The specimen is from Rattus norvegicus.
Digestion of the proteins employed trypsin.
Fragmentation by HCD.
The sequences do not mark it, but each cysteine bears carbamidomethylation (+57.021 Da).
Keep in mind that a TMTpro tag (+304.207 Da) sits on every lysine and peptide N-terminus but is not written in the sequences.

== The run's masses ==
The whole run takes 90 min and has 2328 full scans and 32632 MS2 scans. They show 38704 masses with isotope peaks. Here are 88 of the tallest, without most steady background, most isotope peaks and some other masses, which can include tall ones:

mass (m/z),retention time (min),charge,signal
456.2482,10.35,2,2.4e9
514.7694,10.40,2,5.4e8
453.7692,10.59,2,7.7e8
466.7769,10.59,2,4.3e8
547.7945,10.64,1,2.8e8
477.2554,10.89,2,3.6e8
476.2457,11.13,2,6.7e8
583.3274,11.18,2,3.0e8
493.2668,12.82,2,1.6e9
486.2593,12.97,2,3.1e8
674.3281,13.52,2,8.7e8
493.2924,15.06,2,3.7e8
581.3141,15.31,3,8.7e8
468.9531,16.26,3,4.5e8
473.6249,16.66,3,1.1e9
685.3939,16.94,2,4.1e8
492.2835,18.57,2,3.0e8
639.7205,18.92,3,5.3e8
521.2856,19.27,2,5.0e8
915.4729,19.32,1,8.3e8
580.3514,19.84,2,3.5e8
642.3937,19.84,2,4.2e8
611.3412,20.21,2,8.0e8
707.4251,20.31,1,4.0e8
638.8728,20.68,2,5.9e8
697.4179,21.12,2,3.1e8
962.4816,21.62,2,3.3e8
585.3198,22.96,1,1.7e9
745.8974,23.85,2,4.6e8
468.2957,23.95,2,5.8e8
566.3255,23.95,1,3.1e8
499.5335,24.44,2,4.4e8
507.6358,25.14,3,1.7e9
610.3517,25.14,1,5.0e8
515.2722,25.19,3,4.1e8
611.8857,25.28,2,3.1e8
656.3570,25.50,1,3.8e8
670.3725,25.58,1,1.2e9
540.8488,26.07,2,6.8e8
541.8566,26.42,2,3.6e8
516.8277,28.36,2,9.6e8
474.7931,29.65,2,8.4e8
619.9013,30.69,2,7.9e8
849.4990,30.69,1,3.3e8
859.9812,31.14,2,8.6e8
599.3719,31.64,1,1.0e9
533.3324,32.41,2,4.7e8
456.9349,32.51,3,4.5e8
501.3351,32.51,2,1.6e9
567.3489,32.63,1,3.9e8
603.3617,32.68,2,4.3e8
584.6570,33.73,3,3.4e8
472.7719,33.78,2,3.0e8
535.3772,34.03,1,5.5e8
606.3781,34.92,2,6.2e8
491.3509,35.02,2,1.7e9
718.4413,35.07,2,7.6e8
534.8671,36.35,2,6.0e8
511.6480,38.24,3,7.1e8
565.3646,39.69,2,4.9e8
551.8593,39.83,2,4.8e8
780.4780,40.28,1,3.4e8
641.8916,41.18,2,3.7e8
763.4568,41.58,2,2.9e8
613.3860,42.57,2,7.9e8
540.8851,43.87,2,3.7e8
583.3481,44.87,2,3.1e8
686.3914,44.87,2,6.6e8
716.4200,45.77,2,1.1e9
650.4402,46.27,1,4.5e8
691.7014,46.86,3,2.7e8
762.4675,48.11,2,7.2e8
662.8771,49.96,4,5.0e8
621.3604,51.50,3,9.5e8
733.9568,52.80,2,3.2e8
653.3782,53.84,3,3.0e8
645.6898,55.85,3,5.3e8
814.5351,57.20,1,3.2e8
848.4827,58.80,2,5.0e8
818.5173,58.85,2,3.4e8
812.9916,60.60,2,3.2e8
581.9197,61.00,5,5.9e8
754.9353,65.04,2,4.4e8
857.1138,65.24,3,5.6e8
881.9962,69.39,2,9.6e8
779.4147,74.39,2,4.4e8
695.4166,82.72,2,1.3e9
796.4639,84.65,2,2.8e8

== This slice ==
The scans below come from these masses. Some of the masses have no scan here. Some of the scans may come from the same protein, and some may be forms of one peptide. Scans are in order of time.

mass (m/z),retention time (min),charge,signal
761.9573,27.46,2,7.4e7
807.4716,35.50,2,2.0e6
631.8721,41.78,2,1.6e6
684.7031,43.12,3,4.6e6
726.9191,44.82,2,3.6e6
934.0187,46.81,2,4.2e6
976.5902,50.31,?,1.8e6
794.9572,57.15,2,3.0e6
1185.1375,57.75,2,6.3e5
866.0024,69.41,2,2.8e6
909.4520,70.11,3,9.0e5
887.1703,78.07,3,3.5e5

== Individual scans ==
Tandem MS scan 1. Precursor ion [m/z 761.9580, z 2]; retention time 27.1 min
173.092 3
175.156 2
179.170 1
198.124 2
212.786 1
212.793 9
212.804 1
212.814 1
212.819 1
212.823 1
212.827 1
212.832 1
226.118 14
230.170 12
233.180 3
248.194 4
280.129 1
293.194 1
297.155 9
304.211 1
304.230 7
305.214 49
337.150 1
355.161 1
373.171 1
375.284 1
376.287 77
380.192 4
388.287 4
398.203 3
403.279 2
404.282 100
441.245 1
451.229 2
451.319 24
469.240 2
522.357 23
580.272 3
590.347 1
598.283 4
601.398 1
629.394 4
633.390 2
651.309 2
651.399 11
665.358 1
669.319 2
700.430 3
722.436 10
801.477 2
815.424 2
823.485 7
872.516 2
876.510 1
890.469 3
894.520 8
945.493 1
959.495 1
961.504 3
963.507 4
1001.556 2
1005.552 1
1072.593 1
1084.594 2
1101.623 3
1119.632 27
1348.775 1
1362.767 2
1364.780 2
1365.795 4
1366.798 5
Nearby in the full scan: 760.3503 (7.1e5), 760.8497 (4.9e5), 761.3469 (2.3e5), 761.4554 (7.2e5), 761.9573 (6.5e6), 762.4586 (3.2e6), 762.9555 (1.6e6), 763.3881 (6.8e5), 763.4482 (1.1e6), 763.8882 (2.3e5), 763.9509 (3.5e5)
Top hit: VPQATAEAK
Chance of being right: 99%
Also possible: none close
Protein: Cell cycle exit and neuronal differentiation protein 1 (Cend1, Q5FVI4)
Annotated peaks: 173.09 (internal AT), 198.12 (internal PQ-CO), 226.12 (internal PQ), 297.16 (internal PQA), 305.21 (cleaved tag), 373.17 (internal ATAE), 376.29 (a1), 398.20 (internal PQAT), 404.28 (b1), 451.32 (y1), 469.24 (internal PQATA), 522.36 (y2), 598.28 (internal PQATAE), 601.40 (a3), 629.39 (b3), 633.39 (y3-H2O), 651.40 (y3), 700.43 (b4), 722.44 (y4), 801.48 (b5), 823.49 (y5), 872.52 (b6), 876.51 (y6-H2O), 894.52 (y6), 1001.56 (b7), 1005.55 (y7-NH3), 1072.59 (b8), 1101.62 (y8-H2O), 1119.63 (y8)

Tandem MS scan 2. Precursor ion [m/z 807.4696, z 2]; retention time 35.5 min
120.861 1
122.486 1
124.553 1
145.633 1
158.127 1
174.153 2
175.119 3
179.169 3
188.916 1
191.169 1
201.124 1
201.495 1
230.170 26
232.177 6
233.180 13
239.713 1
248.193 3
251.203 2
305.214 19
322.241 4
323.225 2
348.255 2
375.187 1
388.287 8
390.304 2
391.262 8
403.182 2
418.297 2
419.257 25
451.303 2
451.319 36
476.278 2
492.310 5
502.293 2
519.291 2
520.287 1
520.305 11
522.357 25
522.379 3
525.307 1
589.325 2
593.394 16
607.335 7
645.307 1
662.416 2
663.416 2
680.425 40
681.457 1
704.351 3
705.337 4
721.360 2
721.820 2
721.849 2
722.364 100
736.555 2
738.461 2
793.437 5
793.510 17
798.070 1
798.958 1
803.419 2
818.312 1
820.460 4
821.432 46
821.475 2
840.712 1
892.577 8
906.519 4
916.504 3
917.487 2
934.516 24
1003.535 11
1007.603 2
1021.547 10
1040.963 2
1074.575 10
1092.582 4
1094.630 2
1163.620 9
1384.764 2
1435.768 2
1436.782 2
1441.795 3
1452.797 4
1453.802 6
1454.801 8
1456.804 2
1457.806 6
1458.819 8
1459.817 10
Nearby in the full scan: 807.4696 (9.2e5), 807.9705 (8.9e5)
Top hit: NTSDVISAAK
Chance of being right: 99%
Also possible: none close
Protein: Catenin alpha-1 (Ctnna1, Q5U302)
Annotated peaks: 201.12 (internal IS), 305.21 (cleaved tag), 391.26 (a1), 403.18 (internal TSDV), 419.26 (b1), 451.32 (y1), 492.31 (a2), 502.29 (b2-H2O), 520.31 (b2), 522.36 (y2), 589.33 (b3-H2O), 593.39 (y3), 607.34 (b3), 662.42 (y4-H2O), 680.43 (y4), 704.35 (b4-H2O), 705.34 (b4-NH3), 722.36 (b4), 793.44 (a5), 793.51 (y5), 798.96 (parent-NH3²⁺), 803.42 (b5-H2O), 821.43 (b5), 892.58 (y6), 906.52 (a6), 916.50 (b6-H2O), 917.49 (b6-NH3), 934.52 (b6), 1003.54 (b7-H2O), 1007.60 (y7), 1021.55 (b7), 1074.58 (b8-H2O), 1092.58 (b8), 1094.63 (y8), 1163.62 (b9)

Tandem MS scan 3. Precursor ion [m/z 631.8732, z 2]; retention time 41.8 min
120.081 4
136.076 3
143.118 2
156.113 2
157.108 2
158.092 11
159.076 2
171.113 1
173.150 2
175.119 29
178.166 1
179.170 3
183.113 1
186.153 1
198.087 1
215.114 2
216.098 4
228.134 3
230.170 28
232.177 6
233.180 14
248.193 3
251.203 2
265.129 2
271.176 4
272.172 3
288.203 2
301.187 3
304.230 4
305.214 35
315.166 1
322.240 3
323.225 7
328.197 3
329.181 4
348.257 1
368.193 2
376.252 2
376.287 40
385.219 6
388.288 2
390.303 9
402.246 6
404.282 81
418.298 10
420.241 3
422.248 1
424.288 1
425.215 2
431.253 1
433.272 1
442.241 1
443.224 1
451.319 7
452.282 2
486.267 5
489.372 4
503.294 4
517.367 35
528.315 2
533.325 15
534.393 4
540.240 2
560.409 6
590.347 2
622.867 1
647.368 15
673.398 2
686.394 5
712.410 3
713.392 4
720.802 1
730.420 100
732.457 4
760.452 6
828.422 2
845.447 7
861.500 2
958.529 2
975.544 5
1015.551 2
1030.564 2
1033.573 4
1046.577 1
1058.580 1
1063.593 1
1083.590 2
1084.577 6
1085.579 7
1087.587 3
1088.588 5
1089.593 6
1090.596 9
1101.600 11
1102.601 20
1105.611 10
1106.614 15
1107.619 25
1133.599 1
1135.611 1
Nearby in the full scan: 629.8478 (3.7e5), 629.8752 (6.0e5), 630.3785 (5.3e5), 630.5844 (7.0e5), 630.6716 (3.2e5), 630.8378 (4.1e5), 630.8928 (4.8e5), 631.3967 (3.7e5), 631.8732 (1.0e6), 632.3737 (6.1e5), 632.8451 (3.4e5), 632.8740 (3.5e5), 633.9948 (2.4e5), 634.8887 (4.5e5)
Top hit: IDGGITGGLR
Chance of being right: 99%
Also possible: none close
Protein: Chromodomain-helicase-DNA-binding protein 5 (Chd5, D3ZD32)
Annotated peaks: 157.11 (y1-H2O), 158.09 (y1-NH3), 175.12 (y1), 198.09 (internal TGG-H2O), 216.10 (internal TGG), 228.13 (internal GGI), 271.18 (y2-NH3), 288.20 (y2), 305.21 (cleaved tag), 328.20 (y3-NH3), 329.18 (internal GGIT), 385.22 (y4-NH3), 390.30 (a1), 402.25 (y4), 418.30 (b1), 486.27 (y5-NH3), 503.29 (y5), 533.33 (b2), 590.35 (b3), 622.87 (parent-H2O²⁺), 647.37 (b4), 673.40 (y7), 712.41 (y8-H2O), 713.39 (y8-NH3), 730.42 (y8), 732.46 (a5), 760.45 (b5), 828.42 (y9-NH3), 845.45 (y9), 861.50 (b6), 975.54 (b8)

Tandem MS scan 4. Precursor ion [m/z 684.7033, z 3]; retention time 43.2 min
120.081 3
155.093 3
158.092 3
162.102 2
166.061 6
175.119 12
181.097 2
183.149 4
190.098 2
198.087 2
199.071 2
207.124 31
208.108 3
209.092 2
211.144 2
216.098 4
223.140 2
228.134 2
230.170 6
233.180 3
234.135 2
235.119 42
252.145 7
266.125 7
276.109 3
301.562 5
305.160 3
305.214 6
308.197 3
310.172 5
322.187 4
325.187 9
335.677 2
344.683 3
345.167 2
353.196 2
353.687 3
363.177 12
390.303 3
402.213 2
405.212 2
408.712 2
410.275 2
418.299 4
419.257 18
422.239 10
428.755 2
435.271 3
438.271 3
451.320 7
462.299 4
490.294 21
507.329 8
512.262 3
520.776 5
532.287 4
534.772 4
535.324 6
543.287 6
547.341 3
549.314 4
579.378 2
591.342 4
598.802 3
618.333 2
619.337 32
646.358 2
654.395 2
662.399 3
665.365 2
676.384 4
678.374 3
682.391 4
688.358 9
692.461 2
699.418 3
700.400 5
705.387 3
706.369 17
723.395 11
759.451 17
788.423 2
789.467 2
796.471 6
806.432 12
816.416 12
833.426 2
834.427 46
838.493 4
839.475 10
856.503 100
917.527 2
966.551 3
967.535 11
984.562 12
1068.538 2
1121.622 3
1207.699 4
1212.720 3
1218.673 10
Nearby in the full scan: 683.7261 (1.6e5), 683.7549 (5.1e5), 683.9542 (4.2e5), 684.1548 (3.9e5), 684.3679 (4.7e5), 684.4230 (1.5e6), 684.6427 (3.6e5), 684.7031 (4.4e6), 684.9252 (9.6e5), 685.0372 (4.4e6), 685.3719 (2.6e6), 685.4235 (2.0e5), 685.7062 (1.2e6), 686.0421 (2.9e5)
Top hit: NAESQPHQPPLNIFR
Chance of being right: 99%
Also possible: none close
Protein: Regulating synaptic membrane exocytosis protein 1 (Rims1, Q9JIR4)
Annotated peaks: 120.08 (imm(F)), 158.09 (y1-NH3), 175.12 (y1), 183.15 (internal PL-CO), 198.09 (internal SQ-H2O), 207.12 (internal PH-CO), 211.14 (internal PL), 216.10 (internal SQ), 228.13 (internal LN), 235.12 (internal PH), 266.13 (internal HQ), 305.16 (y2-NH3), 305.21 (cleaved tag), 308.20 (internal PPL), 322.19 (y2), 325.19 (internal PLN), 363.18 (internal QPH), 419.26 (b1), 422.24 (internal PPLN), 428.76 (y7²⁺), 435.27 (y3), 438.27 (internal PLNI), 462.30 (a2), 490.29 (b2), 532.29 (y4-NH3), 534.77 (b7²⁺), 535.32 (internal PPLNI), 549.31 (y4), 591.34 (a3), 598.80 (b8²⁺), 619.34 (b3), 662.40 (y5), 678.37 (a4), 682.39 (internal PPLNIF), 688.36 (b4-H2O), 706.37 (b4), 759.45 (y6), 806.43 (a5), 816.42 (b5-H2O), 834.43 (b5), 839.48 (y7-NH3), 856.50 (y7), 967.54 (y8-NH3), 984.56 (y8), 1068.54 (b7), 1121.62 (y9), 1218.67 (y10)

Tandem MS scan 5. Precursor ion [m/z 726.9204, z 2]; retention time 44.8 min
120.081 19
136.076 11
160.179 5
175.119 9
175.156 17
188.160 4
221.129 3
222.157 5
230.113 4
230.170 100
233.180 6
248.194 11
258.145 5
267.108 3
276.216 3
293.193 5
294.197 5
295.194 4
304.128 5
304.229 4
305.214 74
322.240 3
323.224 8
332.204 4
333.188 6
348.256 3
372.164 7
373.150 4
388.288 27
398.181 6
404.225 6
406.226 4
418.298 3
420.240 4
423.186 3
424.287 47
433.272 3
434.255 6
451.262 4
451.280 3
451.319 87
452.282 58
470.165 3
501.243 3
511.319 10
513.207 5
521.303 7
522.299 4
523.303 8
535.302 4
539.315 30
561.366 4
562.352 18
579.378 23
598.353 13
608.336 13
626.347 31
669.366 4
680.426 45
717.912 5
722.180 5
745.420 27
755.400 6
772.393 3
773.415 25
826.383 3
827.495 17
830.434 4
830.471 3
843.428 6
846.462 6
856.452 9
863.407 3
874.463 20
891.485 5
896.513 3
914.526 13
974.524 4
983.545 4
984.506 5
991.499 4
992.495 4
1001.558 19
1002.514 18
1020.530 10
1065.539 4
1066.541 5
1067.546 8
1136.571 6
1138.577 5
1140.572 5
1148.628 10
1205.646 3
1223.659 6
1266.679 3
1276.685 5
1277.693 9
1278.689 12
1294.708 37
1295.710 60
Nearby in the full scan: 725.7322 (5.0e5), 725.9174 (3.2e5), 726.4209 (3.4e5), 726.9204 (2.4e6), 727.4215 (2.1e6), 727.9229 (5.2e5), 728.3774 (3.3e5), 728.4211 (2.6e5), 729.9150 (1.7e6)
Top hit: FSSFTQK
Chance of being right: 99%
Also possible: none close
Protein: Cytochrome c oxidase subunit 7A2-like, mitochondrial (Cox7a2l, A0A8I6GHX2)
Annotated peaks: 120.08 (imm(F)), 230.11 (internal TQ), 305.21 (cleaved tag), 423.19 (internal SSFT), 424.29 (a1), 451.32 (y1), 452.28 (b1), 511.32 (a2), 521.30 (b2-H2O), 539.32 (b2), 561.37 (y2-H2O), 562.35 (y2-NH3), 579.38 (y2), 598.35 (a3), 608.34 (b3-H2O), 626.35 (b3), 680.43 (y3), 717.91 (parent-H2O²⁺), 745.42 (a4), 755.40 (b4-H2O), 773.42 (b4), 827.50 (y4), 846.46 (a5), 856.45 (b5-H2O), 874.46 (b5), 896.51 (y5-H2O), 914.53 (y5), 974.52 (a6), 983.55 (y6-H2O), 984.51 (b6-H2O), 1001.56 (y6), 1002.51 (b6)

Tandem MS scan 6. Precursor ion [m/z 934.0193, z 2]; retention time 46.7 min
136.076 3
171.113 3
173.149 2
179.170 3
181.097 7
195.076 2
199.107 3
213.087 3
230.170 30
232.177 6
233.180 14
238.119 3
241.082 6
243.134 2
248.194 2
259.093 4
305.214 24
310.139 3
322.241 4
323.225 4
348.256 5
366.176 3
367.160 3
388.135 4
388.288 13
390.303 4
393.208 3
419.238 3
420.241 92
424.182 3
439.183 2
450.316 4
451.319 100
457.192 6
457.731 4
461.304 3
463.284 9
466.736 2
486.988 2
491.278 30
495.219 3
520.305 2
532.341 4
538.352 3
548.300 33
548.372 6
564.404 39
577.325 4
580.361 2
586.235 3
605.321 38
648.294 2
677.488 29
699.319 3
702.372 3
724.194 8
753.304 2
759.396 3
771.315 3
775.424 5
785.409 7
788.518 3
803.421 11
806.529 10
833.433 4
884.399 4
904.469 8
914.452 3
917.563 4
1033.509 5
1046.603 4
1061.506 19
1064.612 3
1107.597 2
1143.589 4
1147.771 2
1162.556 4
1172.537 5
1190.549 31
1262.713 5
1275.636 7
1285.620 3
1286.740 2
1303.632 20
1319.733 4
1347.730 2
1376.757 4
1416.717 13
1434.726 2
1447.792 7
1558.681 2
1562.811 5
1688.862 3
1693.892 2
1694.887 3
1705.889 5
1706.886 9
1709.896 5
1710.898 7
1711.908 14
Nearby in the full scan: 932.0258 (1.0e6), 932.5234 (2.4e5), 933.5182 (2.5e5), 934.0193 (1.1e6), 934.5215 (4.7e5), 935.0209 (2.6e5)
Top hit: DAGGPTEEELLK
Chance of being right: 99%
Also possible: none close
Protein: Potassium channel tetramerization domain containing 3 (Kctd3, D3ZNX0)
Annotated peaks: 171.11 (internal PT-CO), 181.10 (internal PT-H2O), 199.11 (internal PT), 241.08 (internal EE-H2O), 243.13 (internal EL), 259.09 (internal EE), 305.21 (cleaved tag), 388.14 (internal EEE), 420.24 (b1), 451.32 (y1), 457.19 (internal PTEE), 463.28 (a2), 491.28 (b2), 520.31 (a3), 548.30 (b3), 564.40 (y2), 577.33 (a4), 586.24 (internal PTEEE), 605.32 (b4), 677.49 (y3), 699.32 (internal PTEEEL), 702.37 (b5), 775.42 (a6), 785.41 (b6-H2O), 788.52 (y4-H2O), 803.42 (b6), 806.53 (y4), 914.45 (b7-H2O), 917.56 (y5-H2O), 1033.51 (a8), 1046.60 (y6-H2O), 1061.51 (b8), 1064.61 (y6), 1162.56 (a9), 1172.54 (b9-H2O), 1190.55 (b9), 1262.71 (y8), 1275.64 (a10), 1285.62 (b10-H2O), 1303.63 (b10), 1319.73 (y9), 1376.76 (y10), 1416.72 (b11), 1447.79 (y11)

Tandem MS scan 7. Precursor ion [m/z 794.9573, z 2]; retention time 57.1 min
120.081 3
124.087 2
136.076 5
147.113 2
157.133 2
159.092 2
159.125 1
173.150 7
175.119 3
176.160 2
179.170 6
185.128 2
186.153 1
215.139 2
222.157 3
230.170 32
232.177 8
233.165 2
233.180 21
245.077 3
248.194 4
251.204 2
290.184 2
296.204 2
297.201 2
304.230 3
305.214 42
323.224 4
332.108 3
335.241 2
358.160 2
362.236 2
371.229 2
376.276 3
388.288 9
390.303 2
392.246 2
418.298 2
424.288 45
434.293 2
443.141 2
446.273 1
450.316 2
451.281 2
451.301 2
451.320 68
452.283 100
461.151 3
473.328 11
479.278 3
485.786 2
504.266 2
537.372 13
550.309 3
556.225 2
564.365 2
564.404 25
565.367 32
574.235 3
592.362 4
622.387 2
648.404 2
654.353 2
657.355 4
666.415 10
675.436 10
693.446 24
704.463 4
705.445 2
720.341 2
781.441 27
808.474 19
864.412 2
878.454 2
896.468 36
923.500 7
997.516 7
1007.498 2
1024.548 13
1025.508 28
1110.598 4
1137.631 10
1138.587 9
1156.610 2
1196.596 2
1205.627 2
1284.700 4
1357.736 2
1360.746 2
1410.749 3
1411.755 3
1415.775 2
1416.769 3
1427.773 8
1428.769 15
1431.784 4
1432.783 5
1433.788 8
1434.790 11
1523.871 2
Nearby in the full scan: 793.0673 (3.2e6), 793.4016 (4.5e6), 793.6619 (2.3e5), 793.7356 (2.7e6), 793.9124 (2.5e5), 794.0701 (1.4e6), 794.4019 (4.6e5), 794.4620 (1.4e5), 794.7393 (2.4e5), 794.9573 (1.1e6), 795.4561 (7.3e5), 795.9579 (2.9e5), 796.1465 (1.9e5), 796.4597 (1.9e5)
Top hit: IFTDDELK
Chance of being right: 75%
Also possible: none of these (25%)
Annotated peaks: 120.08 (imm(F)), 245.08 (internal DE), 305.21 (cleaved tag), 332.11 (internal TDD), 358.16 (internal DEL), 390.30 (a1), 418.30 (b1), 434.29 (y1-NH3), 451.32 (y1), 461.15 (internal TDDE), 504.27 (y6-NH3²⁺), 537.37 (a2), 564.40 (y2), 565.37 (b2), 648.40 (b3-H2O), 666.42 (b3), 675.44 (y3-H2O), 693.45 (y3), 781.44 (b4), 808.47 (y4), 878.45 (b5-H2O), 896.47 (b5), 923.50 (y5), 997.52 (a6), 1007.50 (b6-H2O), 1024.55 (y6), 1025.51 (b6), 1110.60 (a7), 1138.59 (b7)

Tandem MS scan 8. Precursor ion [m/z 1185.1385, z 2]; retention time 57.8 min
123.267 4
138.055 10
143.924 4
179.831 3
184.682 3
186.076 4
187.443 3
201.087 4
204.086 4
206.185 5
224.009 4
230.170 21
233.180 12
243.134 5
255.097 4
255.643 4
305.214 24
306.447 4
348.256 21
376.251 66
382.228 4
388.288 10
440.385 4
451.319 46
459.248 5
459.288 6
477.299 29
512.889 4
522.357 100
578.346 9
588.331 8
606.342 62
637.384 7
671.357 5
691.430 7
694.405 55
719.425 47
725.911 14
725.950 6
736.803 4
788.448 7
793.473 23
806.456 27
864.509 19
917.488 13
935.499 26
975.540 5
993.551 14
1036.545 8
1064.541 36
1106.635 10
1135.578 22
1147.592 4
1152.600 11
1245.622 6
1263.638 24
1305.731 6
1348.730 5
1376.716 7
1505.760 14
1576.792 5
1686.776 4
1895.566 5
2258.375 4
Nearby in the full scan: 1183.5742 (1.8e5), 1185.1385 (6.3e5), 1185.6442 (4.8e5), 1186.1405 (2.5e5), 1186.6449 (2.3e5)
Top hit: ATELSEEAQLEAVGDAK
Chance of being right: 99%
Also possible: none close
Protein: Chromosome alignment-maintaining phosphoprotein 1 (Champ1, A6IWF8)
Annotated peaks: 201.09 (internal EA), 243.13 (internal EL), 305.21 (cleaved tag), 348.26 (a1), 376.25 (b1), 451.32 (y1), 459.29 (b2-H2O), 477.30 (b2), 522.36 (y2), 578.35 (a3), 588.33 (b3-H2O), 606.34 (b3), 637.38 (y3), 691.43 (a4), 694.41 (y4), 719.43 (b4), 788.45 (b5-H2O), 793.47 (y5), 806.46 (b5), 864.51 (y6), 917.49 (b6-H2O), 935.50 (b6), 975.54 (y7-H2O), 993.55 (y7), 1036.55 (a7), 1064.54 (b7), 1106.64 (y8), 1135.58 (b8), 1245.62 (b9-H2O), 1263.64 (b9), 1305.73 (y10), 1348.73 (a10), 1376.72 (b10), 1505.76 (b11), 1576.79 (b12)

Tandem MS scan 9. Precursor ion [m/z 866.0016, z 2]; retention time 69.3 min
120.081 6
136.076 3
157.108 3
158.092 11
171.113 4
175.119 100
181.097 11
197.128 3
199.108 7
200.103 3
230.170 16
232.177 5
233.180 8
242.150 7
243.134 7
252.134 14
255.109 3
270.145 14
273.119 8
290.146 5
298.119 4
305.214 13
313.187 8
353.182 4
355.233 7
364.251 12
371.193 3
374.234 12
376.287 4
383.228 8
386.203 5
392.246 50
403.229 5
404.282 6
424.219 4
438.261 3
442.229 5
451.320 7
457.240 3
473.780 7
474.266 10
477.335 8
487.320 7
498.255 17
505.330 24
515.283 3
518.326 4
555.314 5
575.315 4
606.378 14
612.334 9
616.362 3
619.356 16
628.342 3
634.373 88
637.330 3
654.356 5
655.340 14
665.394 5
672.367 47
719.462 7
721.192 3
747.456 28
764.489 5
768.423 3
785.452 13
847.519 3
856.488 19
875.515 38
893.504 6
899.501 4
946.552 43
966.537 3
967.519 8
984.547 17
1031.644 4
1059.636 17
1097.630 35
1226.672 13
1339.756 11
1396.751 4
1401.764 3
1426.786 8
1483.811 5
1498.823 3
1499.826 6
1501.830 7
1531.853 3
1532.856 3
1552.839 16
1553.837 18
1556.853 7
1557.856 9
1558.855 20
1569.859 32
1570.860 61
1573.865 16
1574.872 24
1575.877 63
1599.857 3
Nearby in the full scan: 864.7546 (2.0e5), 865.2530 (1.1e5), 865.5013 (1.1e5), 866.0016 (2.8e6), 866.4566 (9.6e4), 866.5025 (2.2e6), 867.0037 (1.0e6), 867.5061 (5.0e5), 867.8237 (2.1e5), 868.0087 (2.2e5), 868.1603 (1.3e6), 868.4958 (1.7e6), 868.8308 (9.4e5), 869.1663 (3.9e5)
Top hit: SLEIQALPTALDR
Chance of being right: 99%
Also possible: none close
Protein: Chromodomain-helicase-DNA-binding protein 5 (Chd5, D3ZD32)
Annotated peaks: 157.11 (y1-H2O), 158.09 (y1-NH3), 171.11 (internal PT-CO), 175.12 (y1), 181.10 (internal PT-H2O), 199.11 (internal PT), 200.10 (internal QA), 242.15 (internal IQ), 243.13 (internal LE), 252.13 (internal PTA-H2O), 270.15 (internal PTA), 273.12 (y2-NH3), 290.15 (y2), 305.21 (cleaved tag), 313.19 (internal IQA), 353.18 (internal EIQ-H2O), 364.25 (a1), 371.19 (internal EIQ), 383.23 (internal ALPT), 386.20 (y3-NH3), 392.25 (b1), 403.23 (y3), 442.23 (internal EIQA), 457.24 (y4-NH3), 474.27 (y4), 477.34 (a2), 487.32 (b2-H2O), 498.26 (internal PTALD), 505.33 (b2), 575.32 (y5), 606.38 (a3), 616.36 (b3-H2O), 634.37 (b3), 654.36 (y6-H2O), 655.34 (y6-NH3), 672.37 (y6), 719.46 (a4), 747.46 (b4), 768.42 (y7-NH3), 785.45 (y7), 847.52 (a5), 856.49 (y8), 875.52 (b5), 946.55 (b6), 966.54 (y9-H2O), 967.52 (y9-NH3), 984.55 (y9), 1031.64 (a7), 1059.64 (b7), 1097.63 (y10), 1226.67 (y11), 1339.76 (y12)

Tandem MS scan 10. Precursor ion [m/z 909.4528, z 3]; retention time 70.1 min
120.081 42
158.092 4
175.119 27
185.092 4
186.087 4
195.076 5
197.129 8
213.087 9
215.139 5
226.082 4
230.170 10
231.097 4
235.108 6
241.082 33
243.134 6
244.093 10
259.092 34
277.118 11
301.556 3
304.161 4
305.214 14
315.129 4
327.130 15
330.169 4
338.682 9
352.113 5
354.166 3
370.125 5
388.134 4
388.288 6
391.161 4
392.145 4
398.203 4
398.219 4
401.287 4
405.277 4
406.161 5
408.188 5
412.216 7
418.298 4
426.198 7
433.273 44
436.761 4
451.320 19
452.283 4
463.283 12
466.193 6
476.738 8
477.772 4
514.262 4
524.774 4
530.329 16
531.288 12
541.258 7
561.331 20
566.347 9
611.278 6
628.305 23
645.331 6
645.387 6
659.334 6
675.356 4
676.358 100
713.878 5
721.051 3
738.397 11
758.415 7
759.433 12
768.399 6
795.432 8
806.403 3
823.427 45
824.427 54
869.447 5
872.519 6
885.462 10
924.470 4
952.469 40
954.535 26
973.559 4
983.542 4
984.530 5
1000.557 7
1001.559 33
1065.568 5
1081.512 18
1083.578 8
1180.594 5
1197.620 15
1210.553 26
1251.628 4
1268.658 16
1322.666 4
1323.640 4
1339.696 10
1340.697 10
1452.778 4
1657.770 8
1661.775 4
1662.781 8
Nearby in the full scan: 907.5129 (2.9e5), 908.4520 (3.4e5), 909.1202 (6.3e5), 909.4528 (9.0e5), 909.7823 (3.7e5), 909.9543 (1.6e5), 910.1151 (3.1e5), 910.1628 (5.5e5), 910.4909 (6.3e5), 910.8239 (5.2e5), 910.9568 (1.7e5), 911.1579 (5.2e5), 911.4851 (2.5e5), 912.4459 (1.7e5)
Top hit: QQDFEEELAANEIM(ox)LNNLER
Chance of being right: 90%
Also possible: none close
Protein: Spectrin alpha chain, erythrocytic 1 (Spta1, D4A678)
Annotated peaks: 120.08 (imm(F)), 158.09 (y1-NH3), 175.12 (y1), 304.16 (y2), 305.21 (cleaved tag), 315.13 (internal ANE), 370.13 (internal EEE-H2O), 388.13 (internal EEE), 391.16 (internal QDF), 392.15 (internal DFE), 405.28 (a1), 406.16 (internal FEE), 433.27 (b1), 514.26 (y4-NH3), 531.29 (y4), 561.33 (b2), 628.31 (y5-NH3), 645.33 (y5), 659.33 (b3-NH3), 676.36 (b3), 758.42 (y6), 795.43 (a4), 806.40 (b4-NH3), 823.43 (b4), 924.47 (a5), 952.47 (b5), 954.54 (y8-CH4SO), 1081.51 (b6), 1083.58 (y9-CH4SO), 1197.62 (y10-CH4SO), 1210.55 (b7), 1268.66 (y11-CH4SO), 1323.64 (b8), 1339.70 (y12-CH4SO), 1340.70 (y12-CH4SO+i), 1452.78 (y13-CH4SO)

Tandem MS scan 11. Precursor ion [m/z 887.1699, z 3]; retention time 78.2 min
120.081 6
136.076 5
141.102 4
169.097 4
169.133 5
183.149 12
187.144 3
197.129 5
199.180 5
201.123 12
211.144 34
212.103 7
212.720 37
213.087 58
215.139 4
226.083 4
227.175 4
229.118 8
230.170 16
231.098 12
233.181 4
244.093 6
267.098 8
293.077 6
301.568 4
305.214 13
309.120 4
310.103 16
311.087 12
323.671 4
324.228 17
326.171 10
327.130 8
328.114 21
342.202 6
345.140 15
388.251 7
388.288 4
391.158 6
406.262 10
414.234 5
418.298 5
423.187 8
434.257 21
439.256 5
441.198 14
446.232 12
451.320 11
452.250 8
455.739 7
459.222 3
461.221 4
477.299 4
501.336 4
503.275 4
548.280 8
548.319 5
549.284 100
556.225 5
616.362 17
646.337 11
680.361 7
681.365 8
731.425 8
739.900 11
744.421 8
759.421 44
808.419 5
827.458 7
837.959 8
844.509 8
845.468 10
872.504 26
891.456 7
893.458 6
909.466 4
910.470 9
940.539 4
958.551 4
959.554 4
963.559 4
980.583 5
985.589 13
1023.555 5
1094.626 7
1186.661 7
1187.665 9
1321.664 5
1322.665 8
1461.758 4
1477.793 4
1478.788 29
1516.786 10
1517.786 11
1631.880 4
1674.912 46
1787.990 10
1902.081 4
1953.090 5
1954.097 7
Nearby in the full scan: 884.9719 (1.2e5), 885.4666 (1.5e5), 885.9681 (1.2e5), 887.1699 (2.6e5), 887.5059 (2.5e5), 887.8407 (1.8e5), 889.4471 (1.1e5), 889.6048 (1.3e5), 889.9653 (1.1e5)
Top hit: EDPLIIPVPASENPFREK
Chance of being right: 99%
Also possible: none close
Protein: Guanine nucleotide-binding protein subunit gamma (Gng4, A0A8I6AF64)
Annotated peaks: 120.08 (imm(F)), 305.21 (cleaved tag), 324.23 (internal PLI), 326.17 (internal DPL), 406.26 (a1), 434.26 (b1), 439.26 (internal DPLI), 451.32 (y1), 452.25 (internal PVPAS), 549.28 (b2), 646.34 (b3), 731.43 (a4), 739.90 (y10²⁺), 759.42 (b4), 837.96 (y12²⁺), 844.51 (a5), 872.50 (b5), 963.56 (y5-NH3), 980.58 (y5), 985.59 (b6), 1094.63 (y6), 1461.76 (y10-NH3), 1478.79 (y10), 1674.91 (y12), 1787.99 (y13)

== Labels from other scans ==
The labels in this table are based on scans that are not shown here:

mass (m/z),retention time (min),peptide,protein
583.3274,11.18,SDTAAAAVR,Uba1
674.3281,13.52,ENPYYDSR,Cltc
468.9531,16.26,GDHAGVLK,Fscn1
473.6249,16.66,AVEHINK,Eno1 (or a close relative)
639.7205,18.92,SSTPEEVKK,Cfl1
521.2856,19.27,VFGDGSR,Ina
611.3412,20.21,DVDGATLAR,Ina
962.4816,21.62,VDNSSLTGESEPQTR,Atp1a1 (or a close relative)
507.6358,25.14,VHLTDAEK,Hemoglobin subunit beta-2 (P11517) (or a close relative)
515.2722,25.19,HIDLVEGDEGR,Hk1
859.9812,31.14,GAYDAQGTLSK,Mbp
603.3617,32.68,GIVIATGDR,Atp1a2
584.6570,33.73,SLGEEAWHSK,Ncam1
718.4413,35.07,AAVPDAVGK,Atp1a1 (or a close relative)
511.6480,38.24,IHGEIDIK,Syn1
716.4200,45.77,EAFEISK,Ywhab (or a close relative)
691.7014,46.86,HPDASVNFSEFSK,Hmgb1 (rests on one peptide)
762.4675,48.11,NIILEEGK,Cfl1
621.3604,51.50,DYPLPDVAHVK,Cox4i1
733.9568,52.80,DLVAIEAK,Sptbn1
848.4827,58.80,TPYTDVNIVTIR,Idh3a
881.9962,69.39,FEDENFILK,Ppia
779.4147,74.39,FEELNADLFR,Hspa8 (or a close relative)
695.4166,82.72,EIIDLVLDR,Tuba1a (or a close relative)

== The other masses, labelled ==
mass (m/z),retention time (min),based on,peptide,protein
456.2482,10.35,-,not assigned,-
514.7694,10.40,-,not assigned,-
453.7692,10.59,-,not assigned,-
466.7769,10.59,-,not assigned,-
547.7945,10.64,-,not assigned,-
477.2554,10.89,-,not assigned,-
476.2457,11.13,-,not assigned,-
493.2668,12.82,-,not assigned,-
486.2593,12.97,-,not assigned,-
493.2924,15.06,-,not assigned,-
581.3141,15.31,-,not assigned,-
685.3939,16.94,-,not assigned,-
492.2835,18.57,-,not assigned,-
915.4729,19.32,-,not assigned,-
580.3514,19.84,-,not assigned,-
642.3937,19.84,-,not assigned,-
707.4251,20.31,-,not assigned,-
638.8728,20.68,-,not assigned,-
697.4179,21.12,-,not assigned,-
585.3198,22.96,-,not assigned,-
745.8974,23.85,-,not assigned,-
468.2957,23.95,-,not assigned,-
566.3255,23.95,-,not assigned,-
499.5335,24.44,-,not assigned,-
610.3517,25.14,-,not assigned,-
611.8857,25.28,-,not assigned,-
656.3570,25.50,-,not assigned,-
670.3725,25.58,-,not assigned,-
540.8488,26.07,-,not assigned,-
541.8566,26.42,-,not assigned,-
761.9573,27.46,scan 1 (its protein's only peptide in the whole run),VPQATAEAK,Cend1 (rests on one peptide)
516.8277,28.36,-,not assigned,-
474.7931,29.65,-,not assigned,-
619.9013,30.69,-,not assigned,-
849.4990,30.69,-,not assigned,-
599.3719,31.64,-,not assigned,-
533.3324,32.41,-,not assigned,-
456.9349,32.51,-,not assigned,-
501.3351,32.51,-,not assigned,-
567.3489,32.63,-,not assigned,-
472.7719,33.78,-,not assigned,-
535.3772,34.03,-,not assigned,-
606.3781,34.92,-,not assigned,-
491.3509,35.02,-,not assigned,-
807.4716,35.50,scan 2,NTSDVISAAK,Ctnna1
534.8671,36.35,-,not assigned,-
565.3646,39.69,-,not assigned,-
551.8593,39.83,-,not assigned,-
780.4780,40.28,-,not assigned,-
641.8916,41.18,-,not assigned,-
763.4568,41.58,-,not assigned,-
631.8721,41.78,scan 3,IDGGITGGLR,Chd5
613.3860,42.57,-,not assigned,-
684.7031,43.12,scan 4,NAESQPHQPPLNIFR,Rims1
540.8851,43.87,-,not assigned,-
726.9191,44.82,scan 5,FSSFTQK,Cox7a2l
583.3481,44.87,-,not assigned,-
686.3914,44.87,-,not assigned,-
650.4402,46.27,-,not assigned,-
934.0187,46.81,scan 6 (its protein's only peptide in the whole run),DAGGPTEEELLK,Kctd3 (rests on one peptide)
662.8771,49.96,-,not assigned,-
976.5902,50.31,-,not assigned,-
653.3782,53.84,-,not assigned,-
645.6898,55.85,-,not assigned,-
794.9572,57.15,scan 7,IFTDDELK (uncertain),-
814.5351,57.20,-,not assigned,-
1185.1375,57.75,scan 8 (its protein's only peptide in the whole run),ATELSEEAQLEAVGDAK,Champ1 (rests on one peptide)
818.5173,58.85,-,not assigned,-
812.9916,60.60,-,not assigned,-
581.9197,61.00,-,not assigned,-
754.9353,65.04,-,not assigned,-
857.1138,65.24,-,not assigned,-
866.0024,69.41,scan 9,SLEIQALPTALDR,Chd5
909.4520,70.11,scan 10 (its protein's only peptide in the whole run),QQDFEEELAANEIM(ox)LNNLER,Spta1 (rests on one peptide)
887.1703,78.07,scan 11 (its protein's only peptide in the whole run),EDPLIIPVPASENPFREK,Gng4 (rests on one peptide)
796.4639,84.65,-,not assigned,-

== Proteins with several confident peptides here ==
- Scans 3 and 9: 2 peptides of Chromodomain-helicase-DNA-binding protein 5 (Chd5, D3ZD32). These scans cover residues 1068-1077 and 1587-1599 of its 1948 residues.